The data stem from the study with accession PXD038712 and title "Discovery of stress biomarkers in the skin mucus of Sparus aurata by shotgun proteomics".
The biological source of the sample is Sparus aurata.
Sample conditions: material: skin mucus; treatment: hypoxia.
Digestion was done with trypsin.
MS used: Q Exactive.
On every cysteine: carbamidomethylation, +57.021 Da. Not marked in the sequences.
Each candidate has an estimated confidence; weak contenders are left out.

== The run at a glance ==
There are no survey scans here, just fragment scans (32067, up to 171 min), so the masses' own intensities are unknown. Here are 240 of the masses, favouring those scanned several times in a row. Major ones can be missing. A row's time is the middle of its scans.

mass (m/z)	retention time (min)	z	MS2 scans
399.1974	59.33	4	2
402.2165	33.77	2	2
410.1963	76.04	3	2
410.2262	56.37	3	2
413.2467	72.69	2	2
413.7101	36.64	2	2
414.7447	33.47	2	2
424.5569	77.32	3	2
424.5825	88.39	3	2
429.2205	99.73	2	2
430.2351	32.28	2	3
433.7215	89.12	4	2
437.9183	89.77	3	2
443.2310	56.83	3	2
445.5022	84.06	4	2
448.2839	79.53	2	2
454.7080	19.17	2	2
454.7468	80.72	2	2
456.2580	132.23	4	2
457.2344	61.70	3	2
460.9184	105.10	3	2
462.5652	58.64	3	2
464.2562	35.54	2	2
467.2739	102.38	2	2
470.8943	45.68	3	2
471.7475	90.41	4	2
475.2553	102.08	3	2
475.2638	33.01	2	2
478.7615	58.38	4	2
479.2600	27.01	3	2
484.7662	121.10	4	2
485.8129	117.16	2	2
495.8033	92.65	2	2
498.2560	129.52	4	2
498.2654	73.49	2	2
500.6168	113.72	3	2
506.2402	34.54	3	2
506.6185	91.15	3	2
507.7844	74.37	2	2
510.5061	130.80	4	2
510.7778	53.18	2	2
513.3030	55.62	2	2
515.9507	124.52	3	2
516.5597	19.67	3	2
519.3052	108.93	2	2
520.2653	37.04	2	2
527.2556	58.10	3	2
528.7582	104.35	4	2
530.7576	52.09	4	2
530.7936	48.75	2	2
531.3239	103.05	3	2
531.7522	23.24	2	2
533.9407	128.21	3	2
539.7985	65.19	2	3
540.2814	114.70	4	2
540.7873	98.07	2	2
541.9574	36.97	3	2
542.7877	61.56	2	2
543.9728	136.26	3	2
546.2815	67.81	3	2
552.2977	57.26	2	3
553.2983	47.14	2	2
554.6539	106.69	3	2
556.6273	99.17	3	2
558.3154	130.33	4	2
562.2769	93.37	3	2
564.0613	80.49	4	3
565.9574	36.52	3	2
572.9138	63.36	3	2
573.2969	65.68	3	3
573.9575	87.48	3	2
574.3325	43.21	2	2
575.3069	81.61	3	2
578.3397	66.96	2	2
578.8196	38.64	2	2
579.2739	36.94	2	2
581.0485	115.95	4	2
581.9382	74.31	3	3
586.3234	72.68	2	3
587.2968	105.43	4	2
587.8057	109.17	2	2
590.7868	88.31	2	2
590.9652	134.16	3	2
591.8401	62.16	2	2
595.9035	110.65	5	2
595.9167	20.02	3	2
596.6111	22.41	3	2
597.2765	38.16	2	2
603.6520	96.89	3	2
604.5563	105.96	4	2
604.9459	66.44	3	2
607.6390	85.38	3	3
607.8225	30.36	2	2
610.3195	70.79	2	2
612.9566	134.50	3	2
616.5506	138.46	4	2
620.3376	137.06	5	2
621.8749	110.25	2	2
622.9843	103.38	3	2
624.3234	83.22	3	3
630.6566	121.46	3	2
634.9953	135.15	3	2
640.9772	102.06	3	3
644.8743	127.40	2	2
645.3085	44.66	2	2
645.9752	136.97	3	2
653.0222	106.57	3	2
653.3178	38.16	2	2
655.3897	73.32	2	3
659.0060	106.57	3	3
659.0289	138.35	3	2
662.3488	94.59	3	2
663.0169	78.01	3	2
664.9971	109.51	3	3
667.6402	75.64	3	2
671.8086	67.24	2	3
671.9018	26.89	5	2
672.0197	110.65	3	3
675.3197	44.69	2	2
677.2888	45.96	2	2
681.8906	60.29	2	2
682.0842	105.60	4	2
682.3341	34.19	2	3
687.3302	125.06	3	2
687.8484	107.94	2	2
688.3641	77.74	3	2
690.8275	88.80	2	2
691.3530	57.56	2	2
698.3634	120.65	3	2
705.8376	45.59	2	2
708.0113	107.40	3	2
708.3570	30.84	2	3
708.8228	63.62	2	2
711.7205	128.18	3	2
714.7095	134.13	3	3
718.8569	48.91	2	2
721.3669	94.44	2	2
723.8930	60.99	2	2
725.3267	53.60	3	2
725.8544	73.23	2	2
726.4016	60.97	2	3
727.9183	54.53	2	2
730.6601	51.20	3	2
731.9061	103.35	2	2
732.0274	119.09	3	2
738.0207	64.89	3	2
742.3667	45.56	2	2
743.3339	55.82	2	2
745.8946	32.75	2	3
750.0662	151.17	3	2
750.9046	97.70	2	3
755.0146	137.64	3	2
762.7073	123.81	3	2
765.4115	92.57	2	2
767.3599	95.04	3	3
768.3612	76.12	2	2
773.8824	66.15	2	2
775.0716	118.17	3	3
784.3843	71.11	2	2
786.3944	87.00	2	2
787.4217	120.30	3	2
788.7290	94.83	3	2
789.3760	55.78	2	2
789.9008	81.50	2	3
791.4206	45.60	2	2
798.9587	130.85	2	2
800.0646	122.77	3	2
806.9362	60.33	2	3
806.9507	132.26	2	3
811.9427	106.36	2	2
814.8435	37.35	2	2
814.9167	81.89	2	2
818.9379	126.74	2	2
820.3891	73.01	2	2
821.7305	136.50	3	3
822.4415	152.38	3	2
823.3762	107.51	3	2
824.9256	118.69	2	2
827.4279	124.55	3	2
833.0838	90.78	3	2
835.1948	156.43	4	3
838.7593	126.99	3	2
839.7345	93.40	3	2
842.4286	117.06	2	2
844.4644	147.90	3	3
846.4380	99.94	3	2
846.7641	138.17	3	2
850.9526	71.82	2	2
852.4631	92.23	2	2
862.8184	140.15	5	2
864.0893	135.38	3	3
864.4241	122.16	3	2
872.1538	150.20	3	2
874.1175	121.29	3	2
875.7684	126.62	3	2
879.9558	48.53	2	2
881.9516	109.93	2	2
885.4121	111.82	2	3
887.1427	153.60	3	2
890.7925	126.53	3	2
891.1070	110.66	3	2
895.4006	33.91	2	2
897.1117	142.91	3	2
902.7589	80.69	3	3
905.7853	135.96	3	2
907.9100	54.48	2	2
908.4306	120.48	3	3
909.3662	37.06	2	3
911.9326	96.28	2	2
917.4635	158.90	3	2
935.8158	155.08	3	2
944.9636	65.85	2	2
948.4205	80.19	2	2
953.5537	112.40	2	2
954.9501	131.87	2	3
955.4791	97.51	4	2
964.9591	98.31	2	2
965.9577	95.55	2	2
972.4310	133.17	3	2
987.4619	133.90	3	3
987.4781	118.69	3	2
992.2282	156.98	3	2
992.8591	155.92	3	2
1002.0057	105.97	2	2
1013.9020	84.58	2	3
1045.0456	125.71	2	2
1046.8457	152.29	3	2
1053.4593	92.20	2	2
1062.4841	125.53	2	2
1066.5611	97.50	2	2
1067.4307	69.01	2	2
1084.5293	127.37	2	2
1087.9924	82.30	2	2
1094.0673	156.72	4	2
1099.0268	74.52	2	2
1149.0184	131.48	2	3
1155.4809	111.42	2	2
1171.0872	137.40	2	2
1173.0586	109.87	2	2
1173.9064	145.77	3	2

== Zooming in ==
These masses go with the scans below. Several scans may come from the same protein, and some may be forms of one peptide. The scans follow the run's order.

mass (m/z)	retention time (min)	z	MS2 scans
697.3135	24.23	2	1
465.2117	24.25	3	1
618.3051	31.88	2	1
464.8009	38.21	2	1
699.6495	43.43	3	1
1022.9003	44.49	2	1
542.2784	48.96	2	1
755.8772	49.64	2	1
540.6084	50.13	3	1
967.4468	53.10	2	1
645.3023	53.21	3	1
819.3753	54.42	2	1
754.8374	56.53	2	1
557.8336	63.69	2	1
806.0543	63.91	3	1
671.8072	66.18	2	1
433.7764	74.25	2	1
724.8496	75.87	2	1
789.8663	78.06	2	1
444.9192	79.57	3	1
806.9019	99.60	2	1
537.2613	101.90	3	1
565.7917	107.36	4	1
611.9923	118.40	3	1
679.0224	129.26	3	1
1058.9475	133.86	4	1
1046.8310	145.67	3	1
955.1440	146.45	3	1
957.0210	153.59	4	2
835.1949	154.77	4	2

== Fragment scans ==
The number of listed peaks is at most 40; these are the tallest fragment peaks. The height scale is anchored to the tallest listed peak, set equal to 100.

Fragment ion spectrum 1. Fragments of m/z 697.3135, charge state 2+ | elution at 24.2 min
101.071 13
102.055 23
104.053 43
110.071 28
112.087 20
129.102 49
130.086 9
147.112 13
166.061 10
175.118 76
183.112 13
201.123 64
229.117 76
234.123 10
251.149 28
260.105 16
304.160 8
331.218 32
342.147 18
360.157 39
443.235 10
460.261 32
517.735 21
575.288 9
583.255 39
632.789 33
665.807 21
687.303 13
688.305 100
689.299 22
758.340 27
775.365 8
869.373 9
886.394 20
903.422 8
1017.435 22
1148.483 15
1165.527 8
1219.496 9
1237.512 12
Peak labels: 175.118 is y1 +R, 331.218 is y2 +R, 460.261 is y3 +E, 575.288 is y4 +D, 775.365 is y6 +AE, 903.422 is y7 +Q, 517.735 is y8(2+) +M, 583.255 is y9(2+) +M, 632.789 is y10(2+) +V, 229.117 is b2 +EV, 360.157 is b3 +M, 1219.496 is b10, 443.235 is y3-NH3, 687.303 is y5-NH3, 758.340 is y6-NH3, 886.394 is y7-NH3, 1017.435 is y8-NH3, 1148.483 is y9-NH3, 342.147 is b3-H2O, 102.055 is a1, 201.123 is a2, 688.305 is precursor-H2O(2+), 260.105 is internal MQ, 101.071 is immonium Q, 104.053 is immonium M, 112.087 is immonium R-NH3
Top hit: EVMMQAEDERR
Match probability: 99%
Protein: Myosin-10-like (myh14, A0A671X426)

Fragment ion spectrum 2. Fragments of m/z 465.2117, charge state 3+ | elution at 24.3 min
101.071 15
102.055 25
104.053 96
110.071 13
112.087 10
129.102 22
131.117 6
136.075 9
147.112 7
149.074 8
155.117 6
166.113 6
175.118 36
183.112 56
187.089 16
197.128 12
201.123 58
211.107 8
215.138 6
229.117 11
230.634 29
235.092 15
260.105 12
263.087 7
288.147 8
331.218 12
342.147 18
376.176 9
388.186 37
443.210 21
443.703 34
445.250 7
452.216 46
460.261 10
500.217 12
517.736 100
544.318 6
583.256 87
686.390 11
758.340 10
Same neutral mass as scan 1, at another charge and at about the same time. Recurring here: that scan's b2, y1, y2, y3, y8(2+) and y9(2+).
Peak labels: 175.118 is y1 +R, 331.218 is y2 +R, 166.113 is y2(2+), 460.261 is y3 +E, 230.634 is y3(2+), 288.147 is y4(2+) +D, 388.186 is y6(2+) +AE, 452.216 is y7(2+) +Q, 517.736 is y8(2+) +M, 583.256 is y9(2+) +M, 229.117 is b2 +EV, 758.340 is y6-NH3, 443.210 is y7-H2O(2+), 443.703 is y7-NH3(2+), 211.107 is b2-H2O, 342.147 is b3-H2O, 102.055 is a1, 201.123 is a2, 235.092 is internal MM-CO, 260.105 is internal MQ, 263.087 is internal MM, 101.071 is immonium Q, 104.053 is immonium M, 112.087 is immonium R-NH3
Top hit: EVMMQAEDERR
Match probability: 99%
Protein: Myosin-10-like (myh14, A0A671X426)

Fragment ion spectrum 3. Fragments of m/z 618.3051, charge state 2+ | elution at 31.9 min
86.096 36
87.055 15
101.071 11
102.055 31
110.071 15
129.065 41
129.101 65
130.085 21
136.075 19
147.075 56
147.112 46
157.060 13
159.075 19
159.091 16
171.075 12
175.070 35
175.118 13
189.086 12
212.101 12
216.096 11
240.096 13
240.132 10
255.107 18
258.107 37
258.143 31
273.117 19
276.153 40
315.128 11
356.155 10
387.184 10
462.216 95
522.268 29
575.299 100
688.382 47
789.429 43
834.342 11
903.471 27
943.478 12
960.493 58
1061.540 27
Peak labels: 147.112 is y1 +K, 276.153 is y2 +E, 462.216 is y4 +GE, 575.299 is y5 +L, 688.382 is y6 +I, 789.429 is y7 +T, 903.471 is y8 +N, 960.493 is y9 +G, 1061.540 is y10 +T, 175.070 is b2 +SS, 129.101 is y1-H2O, 130.085 is y1-NH3, 258.143 is y2-H2O, 387.184 is y3-H2O, 522.268 is y10-H2O(2+), 157.060 is b2-H2O, 258.107 is b3-H2O, 315.128 is b4-H2O, 147.075 is a2, 159.075 is internal TG, 171.075 is internal ST-H2O, 189.086 is internal ST, 216.096 is internal NT, 255.107 is internal TGN-H2O, 273.117 is internal TGN, 86.096 is immonium L/I, 87.055 is immonium N, 102.055 is immonium E
Top hit: SSTGNTILGEEK
Match probability: 90%
Protein: AIG1-type G domain-containing protein (A0A671X392)

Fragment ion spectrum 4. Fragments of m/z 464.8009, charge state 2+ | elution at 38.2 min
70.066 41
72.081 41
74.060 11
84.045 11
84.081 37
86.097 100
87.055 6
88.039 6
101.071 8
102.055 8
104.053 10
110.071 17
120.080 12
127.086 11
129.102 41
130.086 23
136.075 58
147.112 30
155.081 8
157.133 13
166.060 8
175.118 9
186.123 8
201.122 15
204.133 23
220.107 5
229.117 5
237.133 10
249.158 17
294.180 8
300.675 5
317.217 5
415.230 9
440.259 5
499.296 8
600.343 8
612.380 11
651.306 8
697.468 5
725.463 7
Peak labels: 147.112 is y1 +K, 204.133 is y2 +G, 317.217 is y3 +L, 499.296 is b4, 612.380 is b5 +L, 725.463 is b6 +L, 129.102 is y1-H2O, 130.086 is y1-NH3, 186.123 is y2-H2O, 697.468 is a6, 74.060 is immonium T, 84.045 is immonium Q-NH3, 84.081 is immonium K-NH3, 86.097 is immonium L/I, 101.071 is immonium Q
Top hit: RLQTLLGK
Match probability: 99%
Protein: Hypoxia up-regulated protein 1 (HYOU1, A0A671VD86)

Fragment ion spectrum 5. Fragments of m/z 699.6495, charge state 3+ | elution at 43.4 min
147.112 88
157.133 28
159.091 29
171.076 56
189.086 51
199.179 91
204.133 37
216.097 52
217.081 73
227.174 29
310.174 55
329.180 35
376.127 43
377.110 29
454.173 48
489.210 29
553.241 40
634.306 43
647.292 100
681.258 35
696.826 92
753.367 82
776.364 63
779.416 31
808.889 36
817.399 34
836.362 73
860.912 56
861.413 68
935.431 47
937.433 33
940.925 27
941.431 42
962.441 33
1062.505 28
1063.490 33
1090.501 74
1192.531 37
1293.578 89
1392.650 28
Peak labels: 147.112 is y1 +K, 204.133 is y2 +G, 634.306 is y5 +RCN, 836.362 is y7 +SD, 935.431 is y8 +V, 1063.490 is y9 +Q, 1192.531 is y10 +E, 1293.578 is y11 +T, 647.292 is y11(2+), 1392.650 is y12 +V, 696.826 is y12(2+), 753.367 is y13(2+) +L, 817.399 is y14(2+) +Q, 860.912 is y15(2+) +S, 940.925 is y16(2+) +C, 217.081 is b2 +TD, 377.110 is b3 +C, 808.889 is y14-NH3(2+), 189.086 is a2, 216.097 is internal SQ, 329.180 is internal SQL, 376.127 is internal CSQ, 489.210 is internal CSQL, 861.413 is y15(2+)+i, 941.431 is y16(2+)+i
Top hit: TDCSQLVTEQVSDRCNGK
Match probability: 99%
Protein: SUEL-type lectin domain-containing protein (LOC115584335, A0A671U3B8)

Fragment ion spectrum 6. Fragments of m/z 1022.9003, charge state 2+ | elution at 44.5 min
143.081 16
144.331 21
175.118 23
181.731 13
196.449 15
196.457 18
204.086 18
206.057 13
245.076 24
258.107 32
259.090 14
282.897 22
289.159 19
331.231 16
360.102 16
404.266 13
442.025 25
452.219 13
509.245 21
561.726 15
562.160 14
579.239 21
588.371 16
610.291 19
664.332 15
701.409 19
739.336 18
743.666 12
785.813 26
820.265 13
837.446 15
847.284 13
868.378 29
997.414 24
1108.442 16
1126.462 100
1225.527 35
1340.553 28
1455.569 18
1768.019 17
Peak labels: 175.118 is y1 +R, 289.159 is y3 +GG, 452.219 is y4 +Y, 509.245 is y5 +G, 610.291 is y6 +T, 739.336 is y7 +E, 868.378 is y8 +E, 997.414 is y9 +E, 1126.462 is y10 +E, 1225.527 is y11 +V, 1340.553 is y12 +D, 1455.569 is y13 +D, 143.081 is b2 +AA, 258.107 is b3 +D, 1108.442 is y10-H2O, 245.076 is internal DE, 259.090 is internal EE, 360.102 is internal DED
Top hit: AADEDSDDVEEEETGYGGR at M+1
Match probability: 99%
Protein: Zinc finger CCCH domain-containing protein 14 (zc3h14, A0A671V9Q2)

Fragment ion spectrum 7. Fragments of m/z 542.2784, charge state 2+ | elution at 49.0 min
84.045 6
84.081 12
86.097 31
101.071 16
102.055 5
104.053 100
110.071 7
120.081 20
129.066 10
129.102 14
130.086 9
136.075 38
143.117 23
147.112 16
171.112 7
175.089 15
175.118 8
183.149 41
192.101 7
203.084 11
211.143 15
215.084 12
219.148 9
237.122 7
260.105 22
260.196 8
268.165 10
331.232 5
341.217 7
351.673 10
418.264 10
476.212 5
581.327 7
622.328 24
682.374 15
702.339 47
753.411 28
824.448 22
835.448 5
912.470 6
Peak labels: 147.112 is y1 +K, 260.196 is y2 +L, 331.232 is y3 +A, 418.264 is y4 +S, 581.327 is y5 +Y, 682.374 is y6 +T, 753.411 is y7 +A, 824.448 is y8 +A, 129.066 is b2 +GA, 260.105 is b3 +M, 129.102 is y1-H2O, 130.086 is y1-NH3, 101.071 is a2, 175.089 is internal AM-CO, 203.084 is internal AM, 84.081 is immonium K-NH3, 86.097 is immonium L/I, 104.053 is immonium M, 136.075 is immonium Y
Top hit: GAMAATYSALK
Match probability: 99%
Protein: Ribosomal protein S6 kinase (RPS6KA1, A0A671V8W9)

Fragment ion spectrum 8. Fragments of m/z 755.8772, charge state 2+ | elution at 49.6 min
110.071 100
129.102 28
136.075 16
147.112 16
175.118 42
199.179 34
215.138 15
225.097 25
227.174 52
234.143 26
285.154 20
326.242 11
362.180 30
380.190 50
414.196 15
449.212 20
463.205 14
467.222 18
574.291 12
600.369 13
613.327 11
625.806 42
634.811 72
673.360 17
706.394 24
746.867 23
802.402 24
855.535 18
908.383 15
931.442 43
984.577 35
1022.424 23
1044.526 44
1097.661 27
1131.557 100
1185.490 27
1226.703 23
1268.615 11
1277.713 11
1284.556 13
Peak labels: 175.118 is y1 +R, 574.291 is y5, 673.360 is y6 +V, 802.402 is y7 +E, 931.442 is y8 +E, 1044.526 is y9 +L, 1131.557 is y10 +S, 1268.615 is y11 +H, 634.811 is y11(2+), 380.190 is b3 +EIH, 467.222 is b4 +S, 625.806 is y11-H2O(2+), 362.180 is b3-H2O, 449.212 is b4-H2O, 215.138 is a2, 746.867 is precursor-H2O(2+), 225.097 is internal HS, 110.071 is immonium H
Top hit: EIHSLEEVNAVDR
Match probability: 99%
Protein: Endoplasmic reticulum protein 44 (ERP44, A0A671UG09)
Another precursor seems to contribute: VGQEIEVRPGIVSK [z=2] - 147.112 is y1, 234.143 is y2, 285.154 is b3, 414.196 is b4, 600.369 is y6, 855.535 is y8, 984.577 is y9, 1097.661 is y10, 1226.703 is y11, 1277.713 is b12

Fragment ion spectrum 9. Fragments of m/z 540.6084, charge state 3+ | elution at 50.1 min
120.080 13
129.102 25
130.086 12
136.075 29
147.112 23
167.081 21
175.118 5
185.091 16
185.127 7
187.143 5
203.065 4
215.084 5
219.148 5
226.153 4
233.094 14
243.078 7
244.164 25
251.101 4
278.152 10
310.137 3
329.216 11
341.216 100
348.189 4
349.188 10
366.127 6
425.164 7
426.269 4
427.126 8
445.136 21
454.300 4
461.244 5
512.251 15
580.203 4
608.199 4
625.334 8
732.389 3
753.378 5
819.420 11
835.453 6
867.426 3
Peak labels: 147.112 is y1 +K, 278.152 is y2 +M, 349.188 is y3 +A, 512.251 is y4 +Y, 625.334 is y5 +L, 329.216 is b3 +KVT, 426.269 is b4 +P, 753.378 is b7 +PDD, 129.102 is y1-H2O, 130.086 is y1-NH3, 310.137 is internal PPD, 348.189 is internal LYA, 425.164 is internal PPDD, 136.075 is immonium Y
Top hit: KVTPPDDNQLYAMK
Match probability: 99%
Protein: Ribosomal protein S6 kinase (RPS6KA1, A0A671V8W9)
Another precursor seems to contribute: EMSDYIPPK [z=2] - 244.164 is y2, 341.216 is y3, 454.300 is y4, 732.389 is y6, 819.420 is y7

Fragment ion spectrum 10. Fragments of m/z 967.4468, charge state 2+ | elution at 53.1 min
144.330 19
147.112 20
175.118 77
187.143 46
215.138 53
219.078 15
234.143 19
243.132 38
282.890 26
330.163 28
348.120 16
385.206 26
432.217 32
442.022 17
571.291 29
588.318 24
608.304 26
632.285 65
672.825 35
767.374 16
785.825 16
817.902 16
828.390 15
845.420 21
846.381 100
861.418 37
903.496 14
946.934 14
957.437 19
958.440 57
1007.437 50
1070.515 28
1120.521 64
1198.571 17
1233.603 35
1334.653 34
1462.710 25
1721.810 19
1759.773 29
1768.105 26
Peak labels: 175.118 is y1 +R, 432.217 is y3 +QE, 588.318 is y4 +R, 845.420 is y6 +QE, 608.304 is y9(2+) +QLE, 672.825 is y10(2+) +E, 846.381 is y13(2+) +SME, 243.132 is b2 +IE, 330.163 is b3 +S, 1759.773 is b14, 571.291 is y4-NH3, 828.390 is y6-NH3, 957.437 is y7-NH3, 1070.515 is y8-NH3, 1198.571 is y9-NH3, 215.138 is a2, 958.440 is precursor-H2O(2+), 219.078 is internal SM, 348.120 is internal ESM
Top hit: IESMEEQLEQERQER
Match probability: 99%
Protein: Myosin-10-like (myh14, A0A671X426)

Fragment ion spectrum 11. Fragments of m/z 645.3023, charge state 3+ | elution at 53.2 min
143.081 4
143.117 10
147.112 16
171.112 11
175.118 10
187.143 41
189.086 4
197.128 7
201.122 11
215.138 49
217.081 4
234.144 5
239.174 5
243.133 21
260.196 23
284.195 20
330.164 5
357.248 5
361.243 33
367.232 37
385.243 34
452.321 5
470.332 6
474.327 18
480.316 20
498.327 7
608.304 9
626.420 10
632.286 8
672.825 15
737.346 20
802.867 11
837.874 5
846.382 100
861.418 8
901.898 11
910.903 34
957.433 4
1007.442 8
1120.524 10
Same neutral mass as scan 10, in a different charge state and at about the same time. The peaks in common include that scan's b2, b3, y1, y9(2+), y10(2+) and y13(2+).
Peak labels: 175.118 is y1 +R, 608.304 is y9(2+), 672.825 is y10(2+) +E, 737.346 is y11(2+) +E, 802.867 is y12(2+) +M, 846.382 is y13(2+) +S, 910.903 is y14(2+) +E, 243.133 is b2 +IE, 330.164 is b3 +S, 957.433 is y7-NH3, 837.874 is y13-NH3(2+), 901.898 is y14-H2O(2+), 215.138 is a2, 189.086 is internal ES-CO, 217.081 is internal ES
Top hit: IESMEEQLEQERQER
Match probability: 99%
Protein: Myosin-10-like (myh14, A0A671X426)

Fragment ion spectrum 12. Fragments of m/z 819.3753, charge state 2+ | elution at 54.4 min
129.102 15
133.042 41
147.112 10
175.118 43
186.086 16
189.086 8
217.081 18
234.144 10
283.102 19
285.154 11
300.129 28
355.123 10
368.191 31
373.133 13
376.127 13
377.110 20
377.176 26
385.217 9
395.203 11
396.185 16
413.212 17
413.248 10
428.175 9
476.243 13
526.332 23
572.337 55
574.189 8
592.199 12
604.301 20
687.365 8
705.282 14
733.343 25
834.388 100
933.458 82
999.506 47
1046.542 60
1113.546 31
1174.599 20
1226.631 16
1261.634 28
Against scan 5, this peptide measures about 459.19 Da lighter. The peaks in common include scan 5's b2 and b3. Shifted by that mass: scan 5's y5 to 175.118 (y1 here), y7 to 377.176 (y3 here), y8 to 476.243 (y4 here), y9 to 604.301 (y5 here), y10 to 733.343 (y6 here).
Peak labels: 175.118 is y1 +R, 377.176 is y3 +SD, 476.243 is y4 +V, 604.301 is y5 +Q, 733.343 is y6 +E, 834.388 is y7 +T, 933.458 is y8 +V, 1046.542 is y9 +L, 1174.599 is y10 +Q, 1261.634 is y11 +S, 217.081 is b2 +TD, 377.110 is b3 +C, 592.199 is b5 +SQ, 705.282 is b6 +L, 574.189 is b5-H2O, 189.086 is a2, 376.127 is internal CSQ, 133.042 is immonium C(cam)
Top hit: TDCSQLVTEQVSDR
Match probability: 99%
Protein: SUEL-type lectin domain-containing protein (LOC115584335, A0A671U3B8)
Another precursor seems to contribute: QGNIINPSQDPQLSK [z=2] - 147.112 is y1, 186.086 is b2, 234.144 is y2, 300.129 is b3, 413.212 is b4, 572.337 is y5, 687.365 is y6, 999.506 is y9, 1113.546 is y10, 1226.631 is y11

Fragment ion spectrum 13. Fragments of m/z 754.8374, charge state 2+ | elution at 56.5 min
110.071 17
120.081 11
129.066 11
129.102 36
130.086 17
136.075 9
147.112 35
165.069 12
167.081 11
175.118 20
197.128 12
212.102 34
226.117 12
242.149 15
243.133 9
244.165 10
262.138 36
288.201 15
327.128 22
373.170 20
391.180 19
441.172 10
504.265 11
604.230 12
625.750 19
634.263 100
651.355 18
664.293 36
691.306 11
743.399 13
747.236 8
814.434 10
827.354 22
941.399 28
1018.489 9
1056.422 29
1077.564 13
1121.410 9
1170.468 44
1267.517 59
Peak labels: 147.112 is y1 +K, 262.138 is y2 +D, 391.180 is y3 +E, 504.265 is y4 +I, 664.293 is y5 +C, 827.354 is y6 +Y, 941.399 is y7 +N, 1056.422 is y8 +D, 1170.468 is y9 +N, 1267.517 is y10 +P, 634.263 is y10(2+), 129.066 is b2 +GA, 242.149 is b3 +L, 129.102 is y1-H2O, 130.086 is y1-NH3, 373.170 is y3-H2O, 625.750 is y10-NH3(2+), 212.102 is internal PN, 243.133 is internal IE, 327.128 is internal PND, 441.172 is internal PNDN, 604.230 is internal PNDNY, 136.075 is immonium Y
Top hit: GALPNDNYCIEDK
Match probability: 99%
Protein: Spliceosome associated factor 1, recruiter of U4/U6.U5 tri-snRNP (sart1, A0A671YAQ5)

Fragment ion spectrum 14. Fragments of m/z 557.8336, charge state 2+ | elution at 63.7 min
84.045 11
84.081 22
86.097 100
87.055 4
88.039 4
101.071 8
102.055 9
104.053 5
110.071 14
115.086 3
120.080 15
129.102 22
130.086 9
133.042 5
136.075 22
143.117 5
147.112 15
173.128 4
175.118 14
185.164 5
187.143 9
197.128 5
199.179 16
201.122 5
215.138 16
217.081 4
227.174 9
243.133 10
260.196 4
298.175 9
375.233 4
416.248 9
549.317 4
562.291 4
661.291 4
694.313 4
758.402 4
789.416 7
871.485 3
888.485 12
Peak labels: 175.118 is y1 +R, 562.291 is y5, 789.416 is y7 +NL, 888.485 is y8 +V, 227.174 is b2 +LI, 199.179 is a2, 549.317 is precursor-NH3(2+), 84.045 is immonium Q-NH3, 86.097 is immonium L/I, 87.055 is immonium N, 101.071 is immonium Q
Top hit: LIVNLQTASR
Match probability: 90%
Protein: Nicastrin (NCSTN, A0A671W3H6)

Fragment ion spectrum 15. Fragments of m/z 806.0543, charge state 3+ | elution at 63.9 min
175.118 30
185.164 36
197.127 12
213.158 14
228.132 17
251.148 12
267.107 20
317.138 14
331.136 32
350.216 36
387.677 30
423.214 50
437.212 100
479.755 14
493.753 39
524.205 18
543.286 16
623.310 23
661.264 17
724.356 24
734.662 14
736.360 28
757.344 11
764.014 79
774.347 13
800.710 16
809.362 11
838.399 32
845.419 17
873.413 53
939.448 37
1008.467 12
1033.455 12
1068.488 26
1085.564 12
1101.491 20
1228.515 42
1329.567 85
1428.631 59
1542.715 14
Peak labels: -
Top hit: no reliable match

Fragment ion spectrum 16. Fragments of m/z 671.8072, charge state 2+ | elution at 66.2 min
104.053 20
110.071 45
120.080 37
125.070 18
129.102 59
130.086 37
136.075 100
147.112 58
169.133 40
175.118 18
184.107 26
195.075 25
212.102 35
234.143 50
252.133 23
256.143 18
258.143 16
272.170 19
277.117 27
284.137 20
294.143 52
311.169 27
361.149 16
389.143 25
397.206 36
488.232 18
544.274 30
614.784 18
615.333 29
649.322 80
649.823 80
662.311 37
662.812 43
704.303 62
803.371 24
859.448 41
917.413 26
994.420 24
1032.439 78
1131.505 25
Peak labels: 147.112 is y1 +K, 994.420 is b8, 129.102 is y1-H2O, 130.086 is y1-NH3, 662.812 is precursor-H2O(2+), 104.053 is immonium M, 120.080 is immonium F, 136.075 is immonium Y
Top hit: RPDDYFAEMAK
Match probability: 60%
Alternative assignments: none of these, probability 40%
Protein: EBNA1 binding protein 2 (EBNA1BP2, A0A671XT71), if the peptide is right

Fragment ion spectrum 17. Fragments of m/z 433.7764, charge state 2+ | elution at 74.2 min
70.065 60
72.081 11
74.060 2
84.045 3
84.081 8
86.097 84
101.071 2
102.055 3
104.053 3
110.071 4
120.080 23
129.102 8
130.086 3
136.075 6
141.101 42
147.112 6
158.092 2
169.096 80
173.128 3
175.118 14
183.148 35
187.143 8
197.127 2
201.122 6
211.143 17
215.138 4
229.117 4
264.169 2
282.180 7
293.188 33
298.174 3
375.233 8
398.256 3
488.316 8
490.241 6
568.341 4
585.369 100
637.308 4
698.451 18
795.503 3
Peak labels: 175.118 is y1 +R, 375.233 is y3 +SL, 488.316 is y4 +L, 585.369 is y5 +P, 293.188 is y5(2+), 698.451 is y6 +L, 795.503 is y7 +P, 398.256 is y7(2+), 169.096 is b2 +AP, 282.180 is b3 +L, 158.092 is y1-NH3, 568.341 is y5-NH3, 264.169 is b3-H2O, 141.101 is a2, 173.128 is internal LS-CO, 183.148 is internal PL-CO, 201.122 is internal LS, 211.143 is internal PL, 298.174 is internal PLS, 70.065 is immonium P, 86.097 is immonium L/I
Top hit: APLPLSLR
Match probability: 99%
Protein: Myosin-10-like (myh14, A0A671X426)

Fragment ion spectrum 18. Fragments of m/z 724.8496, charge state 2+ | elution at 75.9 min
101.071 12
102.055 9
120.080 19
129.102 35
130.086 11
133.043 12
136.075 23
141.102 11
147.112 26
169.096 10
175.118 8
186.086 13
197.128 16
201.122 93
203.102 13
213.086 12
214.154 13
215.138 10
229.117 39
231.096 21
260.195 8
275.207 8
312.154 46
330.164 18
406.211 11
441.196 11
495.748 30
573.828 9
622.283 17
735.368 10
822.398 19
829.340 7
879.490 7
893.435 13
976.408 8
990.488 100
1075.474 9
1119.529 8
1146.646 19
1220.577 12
Peak labels: 147.112 is y1 +K, 406.211 is y4 +AGM, 622.283 is y6 +SE, 735.368 is y7 +L, 822.398 is y8 +S, 893.435 is y9 +A, 990.488 is y10 +P, 495.748 is y10(2+), 1119.529 is y11 +E, 1220.577 is y12 +T, 229.117 is b2 +DI, 330.164 is b3 +T, 129.102 is y1-H2O, 130.086 is y1-NH3, 312.154 is b3-H2O, 441.196 is b4-H2O, 201.122 is a2, 141.102 is internal PA-CO, 169.096 is internal PA, 197.128 is internal IT-H2O, 203.102 is internal TE-CO, 213.086 is internal TE-H2O, 215.138 is internal IT, 231.096 is internal TE, 102.055 is immonium E
Top hit: DITEPASLSEAGMK
Match probability: 99%
Protein: Glutathione S-transferase kappa (gstk1, A0A671WAQ9)

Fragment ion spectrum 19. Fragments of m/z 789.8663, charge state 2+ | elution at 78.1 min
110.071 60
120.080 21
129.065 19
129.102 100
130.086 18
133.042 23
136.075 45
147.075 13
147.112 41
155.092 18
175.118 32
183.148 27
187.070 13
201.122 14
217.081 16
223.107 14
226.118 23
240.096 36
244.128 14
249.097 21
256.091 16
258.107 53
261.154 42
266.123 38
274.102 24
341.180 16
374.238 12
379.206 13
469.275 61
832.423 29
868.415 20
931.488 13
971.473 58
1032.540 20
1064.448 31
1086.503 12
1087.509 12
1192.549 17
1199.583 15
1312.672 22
Peak labels: 147.112 is y1 +K, 261.154 is y2 +N, 374.238 is y3 +L, 1064.448 is y9, 1192.549 is y10 +K, 187.070 is b2 +AD, 274.102 is b3 +S, 129.102 is y1-H2O, 130.086 is y1-NH3, 244.128 is y2-NH3, 256.091 is b3-H2O
Top hit: ADSLKDEMDEALNK
Match probability: 99%
Protein: Rho GTPase-activating protein 17 (arhgap17b, A0A671YHQ2)

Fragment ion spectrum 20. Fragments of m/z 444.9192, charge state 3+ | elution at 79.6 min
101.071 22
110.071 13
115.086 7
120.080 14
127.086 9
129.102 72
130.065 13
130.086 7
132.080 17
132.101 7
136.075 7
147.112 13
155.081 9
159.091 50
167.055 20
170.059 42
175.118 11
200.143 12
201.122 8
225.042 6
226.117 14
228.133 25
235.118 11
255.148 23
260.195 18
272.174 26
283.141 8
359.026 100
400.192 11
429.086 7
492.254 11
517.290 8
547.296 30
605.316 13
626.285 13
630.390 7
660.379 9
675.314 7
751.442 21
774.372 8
Peak labels: 132.101 is y1 +L, 260.195 is y2 +K, 751.442 is y7, 517.290 is y10(2+) +GPQ, 400.192 is b7-NH3(2+), 272.174 is a2, 283.141 is internal GPQ, 492.254 is internal PHSAV, 101.071 is immonium Q, 110.071 is immonium H, 159.091 is immonium W
Top hit: WLGPQPHSAVKL
Match probability: 90%
Protein: Glutathione S-transferase kappa (gstk1, A0A671WAQ9)

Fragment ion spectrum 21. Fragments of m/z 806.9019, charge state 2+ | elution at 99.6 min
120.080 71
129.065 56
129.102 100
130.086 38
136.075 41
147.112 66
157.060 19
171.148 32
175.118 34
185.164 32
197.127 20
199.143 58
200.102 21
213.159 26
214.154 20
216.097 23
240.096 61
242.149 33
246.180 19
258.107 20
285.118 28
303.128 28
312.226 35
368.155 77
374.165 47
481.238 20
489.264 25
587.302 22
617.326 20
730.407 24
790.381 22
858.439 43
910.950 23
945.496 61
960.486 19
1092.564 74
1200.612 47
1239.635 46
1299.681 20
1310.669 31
Peak labels: 147.112 is y1 +K, 246.180 is y2 +V, 489.264 is y4 +DQ, 617.326 is y5 +Q, 730.407 is y6 +L, 945.496 is y8 +SQ, 1092.564 is y9 +F, 1239.635 is y10 +F, 1310.669 is y11 +A, 303.128 is b3 +SSQ, 374.165 is b4 +A, 129.102 is y1-H2O, 130.086 is y1-NH3, 157.060 is b2-H2O, 285.118 is b3-H2O, 120.080 is immonium F
Top hit: SSQAFFSQLQDQVK
Match probability: 99%
Protein: U3 small nucleolar ribonucleoprotein protein MPP10 (MPHOSPH10, A0A671TQX7)

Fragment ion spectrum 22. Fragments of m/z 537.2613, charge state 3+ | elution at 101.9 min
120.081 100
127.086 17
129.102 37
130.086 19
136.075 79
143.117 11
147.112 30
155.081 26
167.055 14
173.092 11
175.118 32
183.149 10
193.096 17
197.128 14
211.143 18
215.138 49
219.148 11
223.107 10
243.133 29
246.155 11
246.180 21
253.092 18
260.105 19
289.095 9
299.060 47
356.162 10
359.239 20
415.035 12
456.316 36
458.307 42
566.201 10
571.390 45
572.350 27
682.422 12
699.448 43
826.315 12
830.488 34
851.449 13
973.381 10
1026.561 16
Peak labels: 147.112 is y1 +K, 246.180 is y2 +V, 456.316 is y4 +PI, 1026.561 is y8, 129.102 is y1-H2O, 130.086 is y1-NH3, 566.201 is b5-H2O, 826.315 is b7-H2O, 973.381 is b8-H2O, 173.092 is a2, 120.081 is immonium F, 136.075 is immonium Y
Top hit: EAMDHPYFYPIVK
Match probability: 90%
Protein: non-specific serine/threonine protein kinase (LOC115567553, A0A671TXX3)
Another precursor seems to contribute: ELMQIVLAR [z=2] - 175.118 is y1, 243.133 is b2, 246.155 is y2, 359.239 is y3, 458.307 is y4, 571.390 is y5, 699.448 is y6, 830.488 is y7

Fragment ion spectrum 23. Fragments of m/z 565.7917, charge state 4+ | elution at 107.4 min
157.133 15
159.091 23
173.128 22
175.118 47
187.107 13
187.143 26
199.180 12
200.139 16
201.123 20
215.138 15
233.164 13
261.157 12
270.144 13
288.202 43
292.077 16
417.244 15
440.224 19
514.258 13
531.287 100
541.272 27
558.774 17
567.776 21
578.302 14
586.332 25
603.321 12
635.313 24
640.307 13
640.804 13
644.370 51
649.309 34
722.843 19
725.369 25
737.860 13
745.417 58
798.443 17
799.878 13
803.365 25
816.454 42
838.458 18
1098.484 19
Peak labels: 175.118 is y1 +R, 288.202 is y2 +L, 417.244 is y3 +E, 531.287 is y4 +N, 644.370 is y5 +I, 745.417 is y6 +T, 816.454 is y7 +A, 200.139 is b2 +KA, 567.776 is b11(2+), 649.309 is b12(2+) +Y, 722.843 is b13(2+) +F, 514.258 is y4-NH3, 798.443 is y7-H2O, 558.774 is b11-H2O(2+), 640.307 is b12-H2O(2+), 799.878 is b15-H2O(2+), 187.143 is internal TI-CO, 215.138 is internal TI, 640.804 is b12-H2O(2+)+i
Top hit: KAPSAGRDYTSYFATINELR
Match probability: 99%
Protein: Keratin 99 (LOC115581206, A0A671TU92) (or a close relative)

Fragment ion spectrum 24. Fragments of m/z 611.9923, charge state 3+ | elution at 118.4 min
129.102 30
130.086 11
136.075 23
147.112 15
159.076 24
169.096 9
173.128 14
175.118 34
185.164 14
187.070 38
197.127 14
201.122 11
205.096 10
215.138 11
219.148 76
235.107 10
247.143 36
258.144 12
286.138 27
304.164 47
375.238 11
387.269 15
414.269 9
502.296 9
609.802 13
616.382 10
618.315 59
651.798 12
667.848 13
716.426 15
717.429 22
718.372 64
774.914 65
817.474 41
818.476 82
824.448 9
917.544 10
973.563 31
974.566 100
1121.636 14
Peak labels: 175.118 is y1 +R, 618.315 is y10(2+), 667.848 is y11(2+) +V, 718.372 is y12(2+) +T, 774.914 is y13(2+) +I, 824.448 is y14(2+) +V, 187.070 is b2 +DA, 286.138 is b3 +V, 609.802 is y10-NH3(2+), 159.076 is a2, 258.144 is a3
Top hit: DAVITVPAFFNQAERR
Match probability: 90%
Protein: Hypoxia up-regulated protein 1 (HYOU1, A0A671VD86)

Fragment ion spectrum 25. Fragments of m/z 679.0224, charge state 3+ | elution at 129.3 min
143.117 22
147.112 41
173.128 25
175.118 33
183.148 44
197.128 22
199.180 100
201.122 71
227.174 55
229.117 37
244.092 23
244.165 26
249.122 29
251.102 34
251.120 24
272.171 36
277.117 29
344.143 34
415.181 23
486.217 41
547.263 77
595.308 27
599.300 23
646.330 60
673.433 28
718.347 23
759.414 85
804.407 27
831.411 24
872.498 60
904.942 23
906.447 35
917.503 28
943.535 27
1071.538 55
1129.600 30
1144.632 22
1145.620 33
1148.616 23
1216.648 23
Peak labels: 147.112 is y1 +K, 673.433 is y6, 917.503 is y8 +ED, 1145.620 is y10 +DL, 1216.648 is y11 +A, 831.411 is y15(2+), 904.942 is y16(2+) +F, 227.174 is b2 +LL, 199.180 is a2, 415.181 is internal LEDG
Top hit: LLFMANEADLEDGLSIRK
Match probability: 90%
Protein: Translation initiation factor eIF2B subunit gamma (EIF2B3, A0A671X985)

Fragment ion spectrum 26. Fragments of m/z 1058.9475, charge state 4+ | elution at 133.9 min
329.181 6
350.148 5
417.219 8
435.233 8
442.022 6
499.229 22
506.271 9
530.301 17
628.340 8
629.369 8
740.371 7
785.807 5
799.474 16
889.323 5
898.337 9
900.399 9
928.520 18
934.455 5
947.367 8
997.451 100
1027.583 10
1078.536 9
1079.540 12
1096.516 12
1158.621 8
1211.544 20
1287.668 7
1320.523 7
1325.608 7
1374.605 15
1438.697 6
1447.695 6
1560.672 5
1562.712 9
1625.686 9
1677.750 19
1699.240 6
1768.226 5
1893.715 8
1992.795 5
Peak labels: 435.233 is y3 +YPR, 506.271 is y4 +A, 740.371 is y6 +SF, 900.399 is y7 +C, 997.451 is y8 +P, 499.229 is y8(2+), 1096.516 is y9 +V, 1211.544 is y10 +D, 1374.605 is y11 +Y, 1560.672 is y12 +W, 1893.715 is b18, 947.367 is b18(2+), 1992.795 is b19 +V, 417.219 is y3-H2O, 889.323 is b17-NH3(2+), 350.148 is internal WY
Top hit: NEPDNHQSGGPEGEDCAVVNSYSQTWYDVPCSFAYPR
Match probability: 90%
Protein: C-type lectin domain containing 1 (cldc1, A0A671YLQ2)

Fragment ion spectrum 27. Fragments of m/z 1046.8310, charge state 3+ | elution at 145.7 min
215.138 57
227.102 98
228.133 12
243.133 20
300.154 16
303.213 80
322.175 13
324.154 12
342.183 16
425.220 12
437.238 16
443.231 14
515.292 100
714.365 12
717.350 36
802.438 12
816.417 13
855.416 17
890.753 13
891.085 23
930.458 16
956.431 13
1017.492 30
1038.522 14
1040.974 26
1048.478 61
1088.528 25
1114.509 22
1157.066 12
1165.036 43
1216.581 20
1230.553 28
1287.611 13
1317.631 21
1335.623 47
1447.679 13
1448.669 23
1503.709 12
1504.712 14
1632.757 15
Peak labels: 303.213 is y2 +KR, 515.292 is y4 +PD, 717.350 is y6 +SD, 816.417 is y7 +V, 930.458 is y8 +N, 1017.492 is y9 +S, 1088.528 is y10 +A, 1216.581 is y11 +Q, 1317.631 is y12 +T, 1503.709 is y13 +W, 1632.757 is y14 +E, 1040.974 is y18(2+), 1114.509 is y19(2+) +F, 1165.036 is y20(2+) +T, 1230.553 is y21(2+) +M, 1335.623 is y23(2+) +PL, 1448.669 is y25(2+) +PE, 243.133 is b2 +EL, 322.175 is b3-H2O, 215.138 is a2, 227.102 is internal PE, 324.154 is internal PEP, 342.183 is internal PLM, 437.238 is internal LPEP, 443.231 is internal PLMT, 1504.712 is y13+i
Top hit: ELPEPLMTFGLYDEWTQASNVSDPDKR
Match probability: 99%
Protein: Rho GTPase-activating protein 17 (arhgap17b, A0A671YHQ2)

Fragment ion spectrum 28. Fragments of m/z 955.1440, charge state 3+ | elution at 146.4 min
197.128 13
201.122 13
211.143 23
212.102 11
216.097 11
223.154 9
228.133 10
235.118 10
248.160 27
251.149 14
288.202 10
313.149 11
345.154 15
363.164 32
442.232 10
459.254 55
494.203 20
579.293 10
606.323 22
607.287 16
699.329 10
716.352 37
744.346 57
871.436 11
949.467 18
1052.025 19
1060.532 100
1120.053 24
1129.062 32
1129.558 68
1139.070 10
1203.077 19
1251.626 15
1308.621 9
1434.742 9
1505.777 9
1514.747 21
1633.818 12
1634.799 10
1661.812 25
Peak labels: 248.160 is y2 +TK, 459.254 is y4 +PN, 606.323 is y5 +F, 1633.818 is y14, 1060.532 is y18(2+), 1129.062 is y19(2+) +H, 363.164 is b3 +FSQ, 494.203 is b4 +M, 607.287 is b5 +L, 744.346 is b6 +H, 1203.077 is b20(2+), 1308.621 is b22(2+) +PN, 442.232 is y4-NH3, 1052.025 is y18-NH3(2+), 1120.053 is y19-H2O(2+), 345.154 is b3-H2O, 579.293 is a5, 716.352 is a6, 949.467 is precursor-NH3(3+), 211.143 is internal PI, 212.102 is internal PN, 216.097 is internal SQ, 223.154 is internal LH-CO, 228.133 is internal NI, 235.118 is internal HP, 251.149 is internal LH, 313.149 is internal PNT, 1129.558 is y19(2+)+i
Top hit: FSQMLHPIFEEASNIVREEFPNTK
Match probability: 90%
Protein: Endoplasmic reticulum protein 44 (ERP44, A0A671UG09)

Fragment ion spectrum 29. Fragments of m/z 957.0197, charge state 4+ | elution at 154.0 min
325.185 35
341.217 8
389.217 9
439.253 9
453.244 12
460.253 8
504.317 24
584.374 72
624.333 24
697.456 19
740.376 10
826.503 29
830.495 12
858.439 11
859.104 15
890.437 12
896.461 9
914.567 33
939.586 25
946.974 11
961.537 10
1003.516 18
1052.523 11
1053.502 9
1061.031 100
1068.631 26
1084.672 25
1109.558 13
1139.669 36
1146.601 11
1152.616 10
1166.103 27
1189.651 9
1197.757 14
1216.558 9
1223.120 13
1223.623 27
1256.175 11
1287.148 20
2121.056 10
Peak labels: 584.374 is y5, 697.456 is y6 +I, 826.503 is y7 +E, 939.586 is y8 +I, 1068.631 is y9 +E, 1139.669 is y10 +A, 1053.502 is b9, 890.437 is b15(2+), 946.974 is b16(2+) +I, 1003.516 is b17(2+) +L, 2121.056 is b18 +D, 1061.031 is b18(2+), 1109.558 is b19(2+) +P, 1166.103 is b20(2+) +L, 1223.120 is b21(2+) +N, 1287.148 is b22(2+) +Q, 858.439 is b22(3+), 1052.523 is b18-NH3(2+), 325.185 is internal PLN, 341.217 is internal NIL, 439.253 is internal ILDP, 453.244 is internal PLNQ, 1223.623 is b21(2+)+i
Top hit: LATELMQHEVNLERDILDPLNQLAEIEIPNILK
Match probability: 90%
Protein: Rho GTPase-activating protein 17 (arhgap17b, A0A671YHQ2)

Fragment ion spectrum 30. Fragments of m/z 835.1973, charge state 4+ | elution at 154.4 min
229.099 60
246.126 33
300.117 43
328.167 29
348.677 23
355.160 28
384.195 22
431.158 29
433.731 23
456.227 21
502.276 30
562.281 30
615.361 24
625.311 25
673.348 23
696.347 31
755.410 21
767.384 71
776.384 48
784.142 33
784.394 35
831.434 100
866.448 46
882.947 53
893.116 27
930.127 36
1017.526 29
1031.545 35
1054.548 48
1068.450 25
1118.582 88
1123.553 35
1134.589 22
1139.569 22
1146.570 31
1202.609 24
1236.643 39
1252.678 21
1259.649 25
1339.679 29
Peak labels: 502.276 is y4, 615.361 is y5 +L, 831.434 is y7 +SE, 1031.545 is y9 +SL, 1118.582 is y10 +S, 625.311 is b6, 696.347 is b7 +A, 348.677 is b7(2+), 767.384 is b8 +A, 384.195 is b8(2+), 866.448 is b9 +V, 433.731 is b9(2+), 1123.553 is b12 +GEA, 562.281 is b12(2+), 1236.643 is b13 +I, 882.947 is b18(2+)
Top hit: HGSVIMAAVGEAIGKIDDLTGALSSLSELHAFK
Match probability: 90%
Protein: Alpha-2 globin (Q19LH2)

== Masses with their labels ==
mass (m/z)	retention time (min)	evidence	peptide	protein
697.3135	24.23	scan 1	EVMMQAEDERR	myh14
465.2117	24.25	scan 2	EVMMQAEDERR	myh14
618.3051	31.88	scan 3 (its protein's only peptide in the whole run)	SSTGNTILGEEK	AIG1-type G domain-containing protein (A0A671X392) (rests on one peptide)
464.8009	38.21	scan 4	RLQTLLGK	HYOU1
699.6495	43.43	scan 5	TDCSQLVTEQVSDRCNGK	SUEL-type lectin domain-containing protein (A0A671U3B8)
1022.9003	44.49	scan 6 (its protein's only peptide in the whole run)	AADEDSDDVEEEETGYGGR at M+1	zc3h14 (rests on one peptide)
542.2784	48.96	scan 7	GAMAATYSALK	RPS6KA1
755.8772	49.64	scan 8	EIHSLEEVNAVDR	ERP44
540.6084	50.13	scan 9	KVTPPDDNQLYAMK	RPS6KA1
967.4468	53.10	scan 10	IESMEEQLEQERQER	myh14
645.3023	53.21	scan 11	IESMEEQLEQERQER	myh14
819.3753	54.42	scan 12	TDCSQLVTEQVSDR	SUEL-type lectin domain-containing protein (A0A671U3B8)
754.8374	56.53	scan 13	GALPNDNYCIEDK	sart1
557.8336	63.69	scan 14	LIVNLQTASR	NCSTN
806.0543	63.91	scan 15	no label	-
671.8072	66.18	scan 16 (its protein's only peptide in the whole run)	RPDDYFAEMAK (uncertain)	EBNA1BP2, if the peptide is right (rests on one peptide)
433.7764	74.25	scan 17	APLPLSLR	myh14
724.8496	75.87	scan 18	DITEPASLSEAGMK	gstk1
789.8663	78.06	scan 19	ADSLKDEMDEALNK	arhgap17b
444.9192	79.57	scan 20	WLGPQPHSAVKL	gstk1
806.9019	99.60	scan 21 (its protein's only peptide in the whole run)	SSQAFFSQLQDQVK	MPHOSPH10 (rests on one peptide)
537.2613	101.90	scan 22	EAMDHPYFYPIVK	non-specific serine/threonine protein kinase (A0A671TXX3)
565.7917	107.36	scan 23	KAPSAGRDYTSYFATINELR	Keratin 99 (A0A671TU92) (or a close relative)
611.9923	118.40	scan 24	DAVITVPAFFNQAERR	HYOU1
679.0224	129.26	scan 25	LLFMANEADLEDGLSIRK	EIF2B3
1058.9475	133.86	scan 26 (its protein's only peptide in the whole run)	NEPDNHQSGGPEGEDCAVVNSYSQTWYDVPCSFAYPR	cldc1 (rests on one peptide)
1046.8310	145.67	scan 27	ELPEPLMTFGLYDEWTQASNVSDPDKR	arhgap17b
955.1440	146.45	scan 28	FSQMLHPIFEEASNIVREEFPNTK	ERP44
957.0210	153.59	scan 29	LATELMQHEVNLERDILDPLNQLAEIEIPNILK	arhgap17b
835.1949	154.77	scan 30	HGSVIMAAVGEAIGKIDDLTGALSSLSELHAFK	Alpha-2 globin (Q19LH2)

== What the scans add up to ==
- Scans 1, 2, 10, 11 and 17: 3 peptides of Myosin-10-like (myh14, A0A671X426). These scans cover residues 1867-1881, 1897-1907 and 1979-1986 of its 2039 residues.
- Scans 4 and 24: 2 peptides of Hypoxia up-regulated protein 1 (HYOU1, A0A671VD86). These scans cover residues 92-99 and 164-179 of its 989 residues.
- Scans 5 and 12: 2 peptides of SUEL-type lectin domain-containing protein (LOC115584335, A0A671U3B8). These scans cover residues 191-208 of its 286 residues.
- Scans 7 and 9: 2 peptides of Ribosomal protein S6 kinase (RPS6KA1, A0A671V8W9). These scans cover residues 99-112 and 714-724 of its 753 residues.
- Scans 8 and 28: 2 peptides of Endoplasmic reticulum protein 44 (ERP44, A0A671UG09). These scans cover residues 61-84 and 147-159 of its 410 residues.
- Scans 18 and 20: 2 peptides of Glutathione S-transferase kappa (gstk1, A0A671WAQ9). These scans cover residues 133-146 and 216-227 of its 227 residues.
- Scans 19, 27 and 29: 3 peptides of Rho GTPase-activating protein 17 (arhgap17b, A0A671YHQ2). These scans cover residues 105-137, 171-184 and 328-354 of its 810 residues.